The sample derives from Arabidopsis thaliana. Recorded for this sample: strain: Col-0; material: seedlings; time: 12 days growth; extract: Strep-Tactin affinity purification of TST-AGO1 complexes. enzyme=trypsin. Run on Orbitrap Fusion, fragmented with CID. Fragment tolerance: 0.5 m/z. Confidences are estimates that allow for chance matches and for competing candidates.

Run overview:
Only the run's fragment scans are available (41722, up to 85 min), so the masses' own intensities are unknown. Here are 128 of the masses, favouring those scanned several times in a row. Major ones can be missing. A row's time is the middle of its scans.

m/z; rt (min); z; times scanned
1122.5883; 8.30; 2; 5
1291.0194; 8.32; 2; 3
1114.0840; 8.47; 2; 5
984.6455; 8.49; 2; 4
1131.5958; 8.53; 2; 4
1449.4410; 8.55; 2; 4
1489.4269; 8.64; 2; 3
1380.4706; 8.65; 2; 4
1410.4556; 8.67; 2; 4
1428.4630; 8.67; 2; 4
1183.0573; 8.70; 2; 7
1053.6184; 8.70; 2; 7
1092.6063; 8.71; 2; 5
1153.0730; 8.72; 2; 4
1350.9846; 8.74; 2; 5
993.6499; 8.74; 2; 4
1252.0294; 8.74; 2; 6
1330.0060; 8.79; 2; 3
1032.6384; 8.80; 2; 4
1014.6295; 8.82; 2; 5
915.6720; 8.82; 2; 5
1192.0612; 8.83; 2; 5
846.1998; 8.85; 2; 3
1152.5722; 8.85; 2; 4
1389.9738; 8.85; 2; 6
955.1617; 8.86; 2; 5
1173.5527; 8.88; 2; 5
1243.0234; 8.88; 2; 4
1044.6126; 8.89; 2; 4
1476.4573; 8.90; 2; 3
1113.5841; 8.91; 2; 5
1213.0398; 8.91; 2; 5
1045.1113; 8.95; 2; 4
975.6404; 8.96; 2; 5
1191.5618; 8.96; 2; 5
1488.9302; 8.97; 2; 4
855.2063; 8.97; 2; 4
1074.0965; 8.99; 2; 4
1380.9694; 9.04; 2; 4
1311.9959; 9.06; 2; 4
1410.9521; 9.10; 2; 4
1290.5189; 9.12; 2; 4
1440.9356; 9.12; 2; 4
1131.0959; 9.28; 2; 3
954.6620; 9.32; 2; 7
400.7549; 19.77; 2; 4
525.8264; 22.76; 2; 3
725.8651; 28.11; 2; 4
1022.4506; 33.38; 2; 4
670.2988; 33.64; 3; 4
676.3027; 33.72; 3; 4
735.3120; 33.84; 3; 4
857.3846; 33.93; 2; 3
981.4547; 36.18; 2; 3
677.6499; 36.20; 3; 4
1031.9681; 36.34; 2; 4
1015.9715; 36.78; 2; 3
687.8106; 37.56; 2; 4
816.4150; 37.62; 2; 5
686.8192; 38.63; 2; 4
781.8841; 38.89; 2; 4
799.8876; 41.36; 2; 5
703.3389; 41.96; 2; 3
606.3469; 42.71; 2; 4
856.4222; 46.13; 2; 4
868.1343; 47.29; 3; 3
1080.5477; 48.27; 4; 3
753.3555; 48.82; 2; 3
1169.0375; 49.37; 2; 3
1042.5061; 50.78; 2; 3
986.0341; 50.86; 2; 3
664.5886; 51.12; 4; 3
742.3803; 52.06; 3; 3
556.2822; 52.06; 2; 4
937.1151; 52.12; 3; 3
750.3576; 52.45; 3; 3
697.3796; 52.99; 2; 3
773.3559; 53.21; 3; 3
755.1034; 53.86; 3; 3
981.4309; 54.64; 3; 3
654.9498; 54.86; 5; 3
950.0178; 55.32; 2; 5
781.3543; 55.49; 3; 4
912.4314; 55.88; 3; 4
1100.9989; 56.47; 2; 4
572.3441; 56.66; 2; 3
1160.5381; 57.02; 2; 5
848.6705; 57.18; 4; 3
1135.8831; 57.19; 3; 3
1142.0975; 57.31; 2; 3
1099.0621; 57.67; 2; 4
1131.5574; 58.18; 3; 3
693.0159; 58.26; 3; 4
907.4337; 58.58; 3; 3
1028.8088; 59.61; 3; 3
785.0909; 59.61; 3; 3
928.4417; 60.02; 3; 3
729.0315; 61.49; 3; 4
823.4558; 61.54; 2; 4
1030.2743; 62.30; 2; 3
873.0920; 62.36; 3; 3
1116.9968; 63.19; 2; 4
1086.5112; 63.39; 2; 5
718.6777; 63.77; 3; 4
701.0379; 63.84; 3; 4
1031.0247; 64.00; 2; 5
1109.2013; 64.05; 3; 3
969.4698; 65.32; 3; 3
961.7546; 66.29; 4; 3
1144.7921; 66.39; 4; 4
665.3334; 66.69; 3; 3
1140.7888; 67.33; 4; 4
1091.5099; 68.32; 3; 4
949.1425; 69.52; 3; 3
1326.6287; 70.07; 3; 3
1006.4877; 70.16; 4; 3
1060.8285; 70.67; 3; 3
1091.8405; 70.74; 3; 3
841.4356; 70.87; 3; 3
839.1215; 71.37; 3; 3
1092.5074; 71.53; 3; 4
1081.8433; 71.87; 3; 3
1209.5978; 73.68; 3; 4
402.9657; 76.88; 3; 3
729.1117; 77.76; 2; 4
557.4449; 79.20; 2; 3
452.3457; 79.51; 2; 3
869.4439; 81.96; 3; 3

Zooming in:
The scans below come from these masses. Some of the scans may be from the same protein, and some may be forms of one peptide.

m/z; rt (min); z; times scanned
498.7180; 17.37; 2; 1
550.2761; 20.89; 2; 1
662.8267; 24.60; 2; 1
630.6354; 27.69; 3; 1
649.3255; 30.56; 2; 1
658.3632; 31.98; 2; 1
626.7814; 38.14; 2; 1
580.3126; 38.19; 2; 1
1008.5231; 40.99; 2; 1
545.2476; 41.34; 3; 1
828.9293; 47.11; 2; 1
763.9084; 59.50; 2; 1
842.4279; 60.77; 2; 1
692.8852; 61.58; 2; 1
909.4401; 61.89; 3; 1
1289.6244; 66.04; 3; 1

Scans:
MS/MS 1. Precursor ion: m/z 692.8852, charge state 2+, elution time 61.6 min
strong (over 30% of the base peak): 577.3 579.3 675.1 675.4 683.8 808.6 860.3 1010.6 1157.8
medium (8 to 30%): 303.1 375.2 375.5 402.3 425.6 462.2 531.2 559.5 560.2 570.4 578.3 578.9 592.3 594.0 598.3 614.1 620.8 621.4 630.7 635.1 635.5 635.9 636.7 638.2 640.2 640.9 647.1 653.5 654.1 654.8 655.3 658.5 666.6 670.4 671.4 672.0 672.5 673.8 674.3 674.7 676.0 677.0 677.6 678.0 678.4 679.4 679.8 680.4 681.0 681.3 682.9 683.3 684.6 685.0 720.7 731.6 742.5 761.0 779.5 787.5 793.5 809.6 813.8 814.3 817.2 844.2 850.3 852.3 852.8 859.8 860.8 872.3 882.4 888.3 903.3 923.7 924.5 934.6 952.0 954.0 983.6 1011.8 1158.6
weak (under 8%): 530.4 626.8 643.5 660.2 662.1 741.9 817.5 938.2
Likeliest peptide: NLFSDPLPVVGAR
Probability: 99%
Peak identities:
| m/z | ion |
|---|---|
| 303.1 | y3 +GAR |
| 402.3 | y4 +V |
| 598.3 | y6 +PV |
| 808.6 | y8 +PL |
| 923.7 | y9 +D |
| 1010.6 | y10 +S |
| 1157.8 | y11 +F |
| 579.3 | y11^2 |
| 375.2 | b3 +NLF |
| 462.2 | b4 +S |
| 577.3 | b5 +D |
| 674.3 | b6 +P |
| 787.5 | b7 +L |
| 983.6 | b9 +PV |
| 683.8 | precursor-H2O^2 |
| 578.3 | b5 iso1 |
| 809.6 | y8 iso1 |
| 1158.6 | y11 iso1 |

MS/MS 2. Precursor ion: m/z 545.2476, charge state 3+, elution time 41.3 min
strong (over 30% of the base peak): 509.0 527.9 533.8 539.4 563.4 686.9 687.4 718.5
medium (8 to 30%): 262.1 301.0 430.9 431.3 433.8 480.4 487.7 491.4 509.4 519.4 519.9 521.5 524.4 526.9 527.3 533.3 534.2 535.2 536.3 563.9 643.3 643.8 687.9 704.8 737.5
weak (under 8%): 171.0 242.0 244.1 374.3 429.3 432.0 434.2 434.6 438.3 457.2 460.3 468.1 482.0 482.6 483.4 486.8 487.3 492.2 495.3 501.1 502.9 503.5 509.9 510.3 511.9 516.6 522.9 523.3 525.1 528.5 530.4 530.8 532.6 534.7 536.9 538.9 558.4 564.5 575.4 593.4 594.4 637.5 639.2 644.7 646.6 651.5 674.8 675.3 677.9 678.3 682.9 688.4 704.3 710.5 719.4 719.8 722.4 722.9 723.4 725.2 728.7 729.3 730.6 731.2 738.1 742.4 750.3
Likeliest peptide: C(cam)TSC(cam)GSDFGAFIRR
Probability: 99%
Peak identities:
| m/z | ion |
|---|---|
| 433.8 | y7^2 |
| 491.4 | y8^2 +D |
| 563.4 | y10^2 +GS |
| 686.9 | y12^2 +SC(cam) |
| 737.5 | y13^2 +T |
| 262.1 | b2 +C(cam)T |
| 509.0 | b4 +SC(cam) |
| 643.3 | y11^2 or b12-H2O^2 |
| 539.4 | precursor-H2O^3 |

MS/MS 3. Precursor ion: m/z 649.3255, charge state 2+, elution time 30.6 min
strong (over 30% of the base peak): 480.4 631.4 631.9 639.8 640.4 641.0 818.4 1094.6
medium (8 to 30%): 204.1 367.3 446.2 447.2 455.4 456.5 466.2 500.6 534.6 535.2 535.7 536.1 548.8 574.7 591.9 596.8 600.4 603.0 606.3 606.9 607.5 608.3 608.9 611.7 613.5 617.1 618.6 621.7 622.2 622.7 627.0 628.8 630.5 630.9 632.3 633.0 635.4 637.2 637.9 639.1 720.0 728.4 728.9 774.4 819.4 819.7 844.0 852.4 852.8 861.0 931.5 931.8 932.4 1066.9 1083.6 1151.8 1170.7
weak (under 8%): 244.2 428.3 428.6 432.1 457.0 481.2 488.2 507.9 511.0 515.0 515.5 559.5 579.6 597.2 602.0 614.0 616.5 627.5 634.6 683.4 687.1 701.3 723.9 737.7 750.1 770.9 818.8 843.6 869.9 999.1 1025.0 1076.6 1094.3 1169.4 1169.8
Likeliest peptide: SRSDLGSDLYGK
Probability: 99%
Peak identities:
| m/z | ion |
|---|---|
| 204.1 | y2 +GK |
| 367.3 | y3 +Y |
| 480.4 | y4 +L |
| 852.4 | y8 |
| 244.2 | b2 +SR |
| 446.2 | b4 +SD |
| 559.5 | b5 +L |
| 616.5 | b6 +G |
| 818.4 | b8 +SD |
| 931.5 | b9 +L |
| 1094.6 | b10 +Y |
| 428.3 | b4-H2O |
| 1076.6 | b10-H2O |
| 640.4 | precursor-H2O^2 |
| 447.2 | b4 iso1 |
| 481.2 | y4 iso1 |

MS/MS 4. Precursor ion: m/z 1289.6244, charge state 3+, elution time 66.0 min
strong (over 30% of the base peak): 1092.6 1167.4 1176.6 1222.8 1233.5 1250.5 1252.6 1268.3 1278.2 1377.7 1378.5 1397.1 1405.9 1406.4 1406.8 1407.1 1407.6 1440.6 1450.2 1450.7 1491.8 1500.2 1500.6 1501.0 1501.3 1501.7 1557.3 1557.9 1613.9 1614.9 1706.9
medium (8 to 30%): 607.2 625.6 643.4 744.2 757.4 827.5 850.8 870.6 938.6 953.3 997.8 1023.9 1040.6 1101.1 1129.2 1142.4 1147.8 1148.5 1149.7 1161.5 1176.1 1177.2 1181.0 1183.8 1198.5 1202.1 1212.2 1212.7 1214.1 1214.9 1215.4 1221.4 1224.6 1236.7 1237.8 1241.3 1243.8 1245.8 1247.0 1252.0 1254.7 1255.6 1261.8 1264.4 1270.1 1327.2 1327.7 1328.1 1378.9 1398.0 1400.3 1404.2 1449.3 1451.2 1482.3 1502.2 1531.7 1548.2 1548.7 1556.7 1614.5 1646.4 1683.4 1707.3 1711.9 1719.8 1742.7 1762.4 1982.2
Likeliest peptide: unknown

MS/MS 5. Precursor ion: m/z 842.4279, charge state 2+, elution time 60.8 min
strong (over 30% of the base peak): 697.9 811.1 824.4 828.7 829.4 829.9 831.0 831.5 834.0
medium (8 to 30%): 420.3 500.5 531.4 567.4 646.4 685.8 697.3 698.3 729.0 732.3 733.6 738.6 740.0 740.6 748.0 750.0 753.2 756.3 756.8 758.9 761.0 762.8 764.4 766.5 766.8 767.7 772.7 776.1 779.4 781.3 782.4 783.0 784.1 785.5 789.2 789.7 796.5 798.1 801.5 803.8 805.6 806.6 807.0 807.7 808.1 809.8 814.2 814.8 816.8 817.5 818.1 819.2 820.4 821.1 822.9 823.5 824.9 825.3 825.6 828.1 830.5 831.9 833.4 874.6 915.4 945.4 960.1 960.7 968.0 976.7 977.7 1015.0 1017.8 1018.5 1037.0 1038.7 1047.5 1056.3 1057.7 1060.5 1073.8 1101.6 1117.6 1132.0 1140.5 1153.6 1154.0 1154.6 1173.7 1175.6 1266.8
Likeliest peptide: C(cam)EKLDSSILAFWSK
Probability: 90%
Peak identities:
| m/z | ion |
|---|---|
| 420.3 | y3 +WSK |
| 567.4 | y4 +F |
| 1038.7 | y9 |
| 1153.6 | y10 +D |
| 1266.8 | y11 +L |
| 697.9 | y12^2 +K |
| 531.4 | b4 |
| 646.4 | b5 +D |
| 1117.6 | b10 |
| 915.4 | b8-H2O |
| 833.4 | precursor-H2O^2 |

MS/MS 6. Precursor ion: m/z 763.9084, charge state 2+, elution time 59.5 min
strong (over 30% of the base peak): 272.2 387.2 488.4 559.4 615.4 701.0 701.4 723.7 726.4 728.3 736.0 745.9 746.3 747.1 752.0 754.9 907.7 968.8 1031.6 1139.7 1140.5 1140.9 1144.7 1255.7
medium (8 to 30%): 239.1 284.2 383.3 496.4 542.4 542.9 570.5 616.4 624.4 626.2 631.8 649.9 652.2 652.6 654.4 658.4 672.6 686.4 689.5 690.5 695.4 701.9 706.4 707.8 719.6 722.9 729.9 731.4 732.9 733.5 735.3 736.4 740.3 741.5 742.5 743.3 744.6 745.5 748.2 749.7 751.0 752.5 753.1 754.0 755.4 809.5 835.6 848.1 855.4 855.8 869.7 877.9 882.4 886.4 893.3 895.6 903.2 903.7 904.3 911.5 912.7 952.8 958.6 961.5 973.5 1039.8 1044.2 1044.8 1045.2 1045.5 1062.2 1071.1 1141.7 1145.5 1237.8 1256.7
Likeliest peptide: GLLVIDDELATDPR
Probability: 99%
Peak identities:
| m/z | ion |
|---|---|
| 272.2 | y2 +PR |
| 387.2 | y3 +D |
| 488.4 | y4 +T |
| 559.4 | y5 +A |
| 672.6 | y6 +L |
| 1031.6 | y9 +DDE |
| 1144.7 | y10 +I |
| 284.2 | b3 +GLL |
| 383.3 | b4 +V |
| 496.4 | b5 +I |
| 726.4 | b7 +DD |
| 855.4 | b8 +E |
| 968.8 | b9 +L |
| 1140.5 | b11 +AT |
| 1255.7 | b12 +D |
| 1237.8 | b12-H2O |
| 754.9 | precursor-H2O^2 |
| 1145.5 | y10 iso1 |
| 1256.7 | b12 iso1 |

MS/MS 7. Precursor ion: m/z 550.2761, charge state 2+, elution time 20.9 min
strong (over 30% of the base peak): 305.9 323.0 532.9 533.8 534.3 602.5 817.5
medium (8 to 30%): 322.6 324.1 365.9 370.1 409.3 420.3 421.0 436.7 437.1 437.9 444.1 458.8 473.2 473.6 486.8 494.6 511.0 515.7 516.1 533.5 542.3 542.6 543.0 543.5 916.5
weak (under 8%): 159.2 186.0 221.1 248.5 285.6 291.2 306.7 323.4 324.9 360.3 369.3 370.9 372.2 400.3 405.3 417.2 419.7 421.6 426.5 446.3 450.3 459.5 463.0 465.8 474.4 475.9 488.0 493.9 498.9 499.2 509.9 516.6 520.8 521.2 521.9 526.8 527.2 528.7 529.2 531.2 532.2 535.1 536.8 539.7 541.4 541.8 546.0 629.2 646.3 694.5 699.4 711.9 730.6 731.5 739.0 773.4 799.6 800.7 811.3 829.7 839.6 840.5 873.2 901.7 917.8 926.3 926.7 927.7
Likeliest peptide: no confident match

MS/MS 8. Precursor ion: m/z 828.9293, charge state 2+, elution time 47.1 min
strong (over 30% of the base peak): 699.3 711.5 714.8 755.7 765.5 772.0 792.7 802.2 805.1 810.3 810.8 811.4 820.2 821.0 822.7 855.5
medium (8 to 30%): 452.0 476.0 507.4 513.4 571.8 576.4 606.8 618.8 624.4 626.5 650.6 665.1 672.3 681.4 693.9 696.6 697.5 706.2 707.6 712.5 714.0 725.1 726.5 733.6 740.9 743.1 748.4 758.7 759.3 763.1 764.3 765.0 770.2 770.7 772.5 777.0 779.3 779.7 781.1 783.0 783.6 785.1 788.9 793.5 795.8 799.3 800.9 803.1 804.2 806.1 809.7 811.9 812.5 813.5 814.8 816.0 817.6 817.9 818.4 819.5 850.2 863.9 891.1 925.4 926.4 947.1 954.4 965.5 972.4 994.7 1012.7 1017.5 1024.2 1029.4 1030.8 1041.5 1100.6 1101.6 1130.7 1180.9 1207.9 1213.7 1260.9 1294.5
Likeliest peptide: KAEDLAGNFWQHLK
Probability: 90%
Peak identities:
| m/z | ion |
|---|---|
| 711.5 | y5 |
| 972.4 | y7 +NF |
| 1029.4 | y8 +G |
| 1100.6 | y9 +A |
| 1213.7 | y10 +L |
| 799.3 | b8 |
| 699.3 | b12^2 |
| 507.4 | y4-H2O |
| 820.2 | precursor-H2O^2 |
| 1101.6 | y9 iso1 |

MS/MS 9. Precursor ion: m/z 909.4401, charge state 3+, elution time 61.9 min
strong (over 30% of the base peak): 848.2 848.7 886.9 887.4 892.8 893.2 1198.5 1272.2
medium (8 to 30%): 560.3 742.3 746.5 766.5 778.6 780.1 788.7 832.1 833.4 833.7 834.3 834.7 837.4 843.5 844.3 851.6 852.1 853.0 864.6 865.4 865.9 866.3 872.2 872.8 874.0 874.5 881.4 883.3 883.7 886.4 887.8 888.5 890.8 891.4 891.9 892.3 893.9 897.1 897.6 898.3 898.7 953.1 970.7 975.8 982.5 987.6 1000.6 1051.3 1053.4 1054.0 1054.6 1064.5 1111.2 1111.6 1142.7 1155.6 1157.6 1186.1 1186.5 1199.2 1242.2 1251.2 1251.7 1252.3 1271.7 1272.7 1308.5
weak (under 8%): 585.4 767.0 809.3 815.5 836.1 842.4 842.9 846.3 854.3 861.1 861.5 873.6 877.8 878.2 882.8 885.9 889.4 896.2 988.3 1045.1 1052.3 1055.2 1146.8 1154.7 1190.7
Likeliest peptide: LAFSSDNPLSYKEGEQTLWSYYK
Probability: 99%
Peak identities:
| m/z | ion |
|---|---|
| 560.3 | y4 |
| 766.5 | y12^2 |
| 891.4 | y14^2 +SY |
| 1111.2 | y18^2 |
| 1154.7 | y19^2 +S |
| 1198.5 | y20^2 +S |
| 1271.7 | y21^2 +F |
| 746.5 | y5 or b14-H2O^2 |
| 848.2 | y13^2 or y21^3 |

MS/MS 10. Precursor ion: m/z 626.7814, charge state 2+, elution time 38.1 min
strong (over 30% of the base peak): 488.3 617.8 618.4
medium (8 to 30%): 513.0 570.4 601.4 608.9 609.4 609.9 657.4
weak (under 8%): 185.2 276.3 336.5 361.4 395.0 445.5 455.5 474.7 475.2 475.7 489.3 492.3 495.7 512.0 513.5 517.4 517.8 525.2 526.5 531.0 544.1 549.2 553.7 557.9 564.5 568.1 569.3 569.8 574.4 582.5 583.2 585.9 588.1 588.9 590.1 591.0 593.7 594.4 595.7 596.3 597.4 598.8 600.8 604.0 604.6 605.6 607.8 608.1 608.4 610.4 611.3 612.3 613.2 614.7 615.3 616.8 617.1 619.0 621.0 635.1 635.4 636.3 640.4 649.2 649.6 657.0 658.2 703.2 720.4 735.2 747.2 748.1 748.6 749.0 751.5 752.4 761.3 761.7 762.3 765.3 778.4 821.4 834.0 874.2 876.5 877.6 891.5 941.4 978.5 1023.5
Likeliest peptide: QTFDC(cam)LPDEK
Probability: 99%
Peak identities:
| m/z | ion |
|---|---|
| 276.3 | y2 +EK |
| 488.3 | y4 +PD |
| 601.4 | y5 +L |
| 761.3 | y6 +C(cam) |
| 876.5 | y7 +D |
| 492.3 | b4 |
| 765.3 | b6 +C(cam)L |
| 475.2 | b4-NH3 |
| 617.8 | precursor-H2O^2 |
| 489.3 | y4 iso1 |
| 877.6 | y7 iso1 |

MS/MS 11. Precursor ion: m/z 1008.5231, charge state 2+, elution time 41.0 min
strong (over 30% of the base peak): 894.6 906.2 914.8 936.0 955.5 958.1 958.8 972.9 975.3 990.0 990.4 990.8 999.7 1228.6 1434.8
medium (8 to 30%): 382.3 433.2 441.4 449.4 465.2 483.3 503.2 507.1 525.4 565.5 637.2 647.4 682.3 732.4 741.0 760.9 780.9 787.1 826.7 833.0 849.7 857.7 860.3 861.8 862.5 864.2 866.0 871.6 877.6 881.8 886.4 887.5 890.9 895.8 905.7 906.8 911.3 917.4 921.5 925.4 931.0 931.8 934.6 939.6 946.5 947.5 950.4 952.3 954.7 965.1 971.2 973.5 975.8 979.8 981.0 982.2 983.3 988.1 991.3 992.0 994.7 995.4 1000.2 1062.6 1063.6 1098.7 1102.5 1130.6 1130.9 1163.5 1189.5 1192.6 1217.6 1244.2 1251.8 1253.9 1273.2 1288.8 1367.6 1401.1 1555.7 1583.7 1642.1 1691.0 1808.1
Likeliest peptide: SFFTVSGEVDSKAIDKSAK
Probability: 90%
Peak identities:
| m/z | ion |
|---|---|
| 433.2 | y4 |
| 732.4 | y7 +AID |
| 860.3 | y8 +K |
| 947.5 | y9 +S |
| 1062.6 | y10 +D |
| 1434.8 | y14 |
| 965.1 | y18^2 |
| 382.3 | b3 +SFF |
| 483.3 | b4 +T |
| 954.7 | b9 |
| 1583.7 | b15 |
| 465.2 | b4-H2O |
| 999.7 | precursor-H2O^2 |
| 1063.6 | y10 iso1 |

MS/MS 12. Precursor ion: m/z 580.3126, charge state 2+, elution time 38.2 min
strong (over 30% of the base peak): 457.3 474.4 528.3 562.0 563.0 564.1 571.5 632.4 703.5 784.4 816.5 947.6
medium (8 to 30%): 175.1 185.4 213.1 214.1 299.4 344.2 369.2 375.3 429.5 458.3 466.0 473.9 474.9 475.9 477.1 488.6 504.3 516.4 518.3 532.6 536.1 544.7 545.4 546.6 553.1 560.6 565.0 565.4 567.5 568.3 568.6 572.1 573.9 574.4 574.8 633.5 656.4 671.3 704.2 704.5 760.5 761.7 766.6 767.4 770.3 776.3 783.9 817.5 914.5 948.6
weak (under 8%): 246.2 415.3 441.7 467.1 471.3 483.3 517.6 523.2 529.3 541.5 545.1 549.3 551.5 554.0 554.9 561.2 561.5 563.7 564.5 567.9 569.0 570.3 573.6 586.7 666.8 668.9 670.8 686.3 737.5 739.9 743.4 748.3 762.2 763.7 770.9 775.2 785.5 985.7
Likeliest peptide: VIMLAQEEAR
Probability: 99%
Peak identities:
| m/z | ion |
|---|---|
| 175.1 | y1 +R |
| 246.2 | y2 +A |
| 375.3 | y3 +E |
| 504.3 | y4 +E |
| 632.4 | y5 +Q |
| 703.5 | y6 +A |
| 816.5 | y7 +L |
| 947.6 | y8 +M |
| 474.4 | y8^2 |
| 213.1 | b2 +VI |
| 344.2 | b3 +M |
| 457.3 | b4 +L |
| 528.3 | b5 +A |
| 656.4 | b6 +Q |
| 914.5 | b8 +EE |
| 686.3 | y6-NH3 |
| 571.5 | precursor-H2O^2 |
| 458.3 | b4 iso1 |
| 529.3 | b5 iso1 |
| 633.5 | y5 iso1 |
| 817.5 | y7 iso1 |
| 948.6 | y8 iso1 |

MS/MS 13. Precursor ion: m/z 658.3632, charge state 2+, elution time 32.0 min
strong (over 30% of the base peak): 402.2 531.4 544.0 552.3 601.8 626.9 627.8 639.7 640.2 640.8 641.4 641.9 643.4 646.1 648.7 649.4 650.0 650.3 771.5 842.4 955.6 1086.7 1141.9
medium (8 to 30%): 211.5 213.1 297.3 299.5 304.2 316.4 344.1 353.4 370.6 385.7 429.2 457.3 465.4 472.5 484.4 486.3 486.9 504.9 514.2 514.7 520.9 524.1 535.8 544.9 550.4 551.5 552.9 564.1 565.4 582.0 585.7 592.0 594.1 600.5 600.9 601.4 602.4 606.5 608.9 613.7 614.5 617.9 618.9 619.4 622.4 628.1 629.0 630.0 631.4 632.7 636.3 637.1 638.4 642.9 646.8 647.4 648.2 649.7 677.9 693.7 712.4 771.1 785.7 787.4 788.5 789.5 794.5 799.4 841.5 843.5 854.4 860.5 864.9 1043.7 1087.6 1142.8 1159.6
Compared with scan 12, the neutral mass is about 156.10 Da heavier. Shared peaks include that scan's b2, b3 and b4. Shifted by that mass, divided by the ion's charge: scan 12's y2 to 402.2 (y3 here), y3 to 531.4 (y4 here), y8^2 to 552.3 (y9^2 here).
Likeliest peptide: VIMLAQEEARR
Probability: 99%
Peak identities:
| m/z | ion |
|---|---|
| 402.2 | y3 +ARR |
| 531.4 | y4 +E |
| 552.3 | y9^2 |
| 213.1 | b2 +VI |
| 344.1 | b3 +M |
| 457.3 | b4 +L |
| 1141.9 | b10 |
| 638.4 | b6-H2O |
| 316.4 | a3 |
| 649.4 | precursor-H2O^2 |
| 1142.8 | b10 iso1 |

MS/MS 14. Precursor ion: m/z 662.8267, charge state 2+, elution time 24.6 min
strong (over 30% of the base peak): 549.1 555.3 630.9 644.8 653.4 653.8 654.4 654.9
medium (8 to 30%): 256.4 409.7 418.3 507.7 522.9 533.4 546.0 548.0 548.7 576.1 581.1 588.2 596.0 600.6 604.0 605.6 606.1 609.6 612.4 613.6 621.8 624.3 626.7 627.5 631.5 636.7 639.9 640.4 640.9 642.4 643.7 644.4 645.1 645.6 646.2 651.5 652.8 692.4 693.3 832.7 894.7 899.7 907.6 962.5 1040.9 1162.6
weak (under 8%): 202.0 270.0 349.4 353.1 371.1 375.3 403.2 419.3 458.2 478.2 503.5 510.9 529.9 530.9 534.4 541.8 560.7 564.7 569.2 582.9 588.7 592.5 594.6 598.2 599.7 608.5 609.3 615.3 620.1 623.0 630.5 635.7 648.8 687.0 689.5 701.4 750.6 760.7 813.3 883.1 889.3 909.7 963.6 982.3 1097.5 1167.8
Likeliest peptide: NTM(ox)DSVKDTLGK
Probability: 99%
Peak identities:
| m/z | ion |
|---|---|
| 418.3 | y4 |
| 533.4 | y5 +D |
| 962.5 | y9 |
| 555.3 | y10^2 +M(ox) |
| 606.1 | y11^2 +T |
| 478.2 | b4 |
| 907.6 | b8 |
| 644.4 | y6-NH3 |
| 646.2 | b6-H2O |
| 889.3 | b8-H2O |
| 653.8 | precursor-H2O^2 |
| 534.4 | y5 iso1 |
| 963.6 | y9 iso1 |

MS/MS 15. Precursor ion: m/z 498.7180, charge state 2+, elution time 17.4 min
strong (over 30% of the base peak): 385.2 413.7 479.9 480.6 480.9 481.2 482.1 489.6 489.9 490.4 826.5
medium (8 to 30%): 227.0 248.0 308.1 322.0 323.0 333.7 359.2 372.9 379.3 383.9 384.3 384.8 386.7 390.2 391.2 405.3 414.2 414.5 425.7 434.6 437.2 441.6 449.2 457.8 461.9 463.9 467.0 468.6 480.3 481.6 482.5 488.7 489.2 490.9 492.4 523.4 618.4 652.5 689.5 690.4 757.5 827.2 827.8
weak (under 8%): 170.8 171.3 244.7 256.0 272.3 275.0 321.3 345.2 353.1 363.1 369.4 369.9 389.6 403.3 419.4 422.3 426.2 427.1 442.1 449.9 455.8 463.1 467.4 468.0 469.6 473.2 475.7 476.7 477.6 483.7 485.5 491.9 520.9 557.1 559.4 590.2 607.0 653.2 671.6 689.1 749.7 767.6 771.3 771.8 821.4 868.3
Likeliest peptide: C(cam)M(ox)AEVSQR
Probability: 85%
Peak identities:
| m/z | ion |
|---|---|
| 390.2 | y3 +SQR |
| 489.2 | y4 +V |
| 618.4 | y5 +E |
| 689.5 | y6 +A |
| 308.1 | b2 +C(cam)M(ox) |
| 379.3 | b3 +A |
| 489.9 | precursor-H2O^2 |
| 690.4 | y6 iso1 |

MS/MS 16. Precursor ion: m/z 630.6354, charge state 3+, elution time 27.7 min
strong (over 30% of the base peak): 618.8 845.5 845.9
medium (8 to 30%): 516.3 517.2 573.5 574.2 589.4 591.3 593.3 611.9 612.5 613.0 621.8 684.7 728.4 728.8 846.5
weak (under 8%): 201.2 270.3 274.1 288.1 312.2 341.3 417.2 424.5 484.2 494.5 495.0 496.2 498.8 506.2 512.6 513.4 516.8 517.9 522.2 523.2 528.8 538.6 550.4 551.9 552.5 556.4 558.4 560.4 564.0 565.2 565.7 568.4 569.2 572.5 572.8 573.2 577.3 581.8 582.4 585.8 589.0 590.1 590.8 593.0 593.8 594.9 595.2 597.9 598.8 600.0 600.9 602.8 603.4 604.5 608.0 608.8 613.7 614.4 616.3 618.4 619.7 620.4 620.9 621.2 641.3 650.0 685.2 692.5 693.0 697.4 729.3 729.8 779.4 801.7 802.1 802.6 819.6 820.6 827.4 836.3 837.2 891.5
Likeliest peptide: SISFSSSGRDSSVSSNSAK
Probability: 99%
Peak identities:
| m/z | ion |
|---|---|
| 506.2 | y5 |
| 593.3 | y6 +S |
| 779.4 | y8 +SV |
| 728.8 | y15^2 |
| 845.5 | y17^2 +SF |
| 522.2 | b5 |

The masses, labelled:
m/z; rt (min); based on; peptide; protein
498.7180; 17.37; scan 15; C(cam)M(ox)AEVSQR; FREE1
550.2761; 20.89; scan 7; unlabelled; -
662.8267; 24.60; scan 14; NTM(ox)DSVKDTLGK; FIP1
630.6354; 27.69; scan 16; SISFSSSGRDSSVSSNSAK; FREE1
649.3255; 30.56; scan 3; SRSDLGSDLYGK; FREE1
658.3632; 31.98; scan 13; VIMLAQEEARR; CLPC1
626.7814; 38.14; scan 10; QTFDC(cam)LPDEK; FIP1
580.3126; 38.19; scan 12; VIMLAQEEAR; CLPC1
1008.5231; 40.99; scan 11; SFFTVSGEVDSKAIDKSAK; VDAC3
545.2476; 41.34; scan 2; C(cam)TSC(cam)GSDFGAFIRR; FREE1
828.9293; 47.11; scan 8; KAEDLAGNFWQHLK; FIP1
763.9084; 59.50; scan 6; GLLVIDDELATDPR; PER21
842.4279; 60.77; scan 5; C(cam)EKLDSSILAFWSK; FREE1
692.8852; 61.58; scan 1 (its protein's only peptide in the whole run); NLFSDPLPVVGAR; Leucine-rich repeat-containing N-terminal plant-type domain-containing protein (A0A5S9Y7G5) (rests on one peptide)
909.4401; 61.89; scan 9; LAFSSDNPLSYKEGEQTLWSYYK; FIP1
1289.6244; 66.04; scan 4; unlabelled; -

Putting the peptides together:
- Scans 2, 3, 5, 15 and 16: 5 peptides of Protein FREE1 (FREE1, Q9ASS2). These scans cover residues 216-227, 277-295, 363-376, 461-474 and 510-517 of its 601 residues.
- Scans 8, 9, 10 and 14: 4 peptides of GEM-like protein 1 (FIP1, Q9SE96). These scans cover residues 76-87, 98-111, 142-151 and 178-200 of its 259 residues.
- Scans 12 and 13: 2 peptides of Chaperone protein ClpC1, chloroplastic (CLPC1, Q9FI56). These scans cover residues 105-115 of its 929 residues.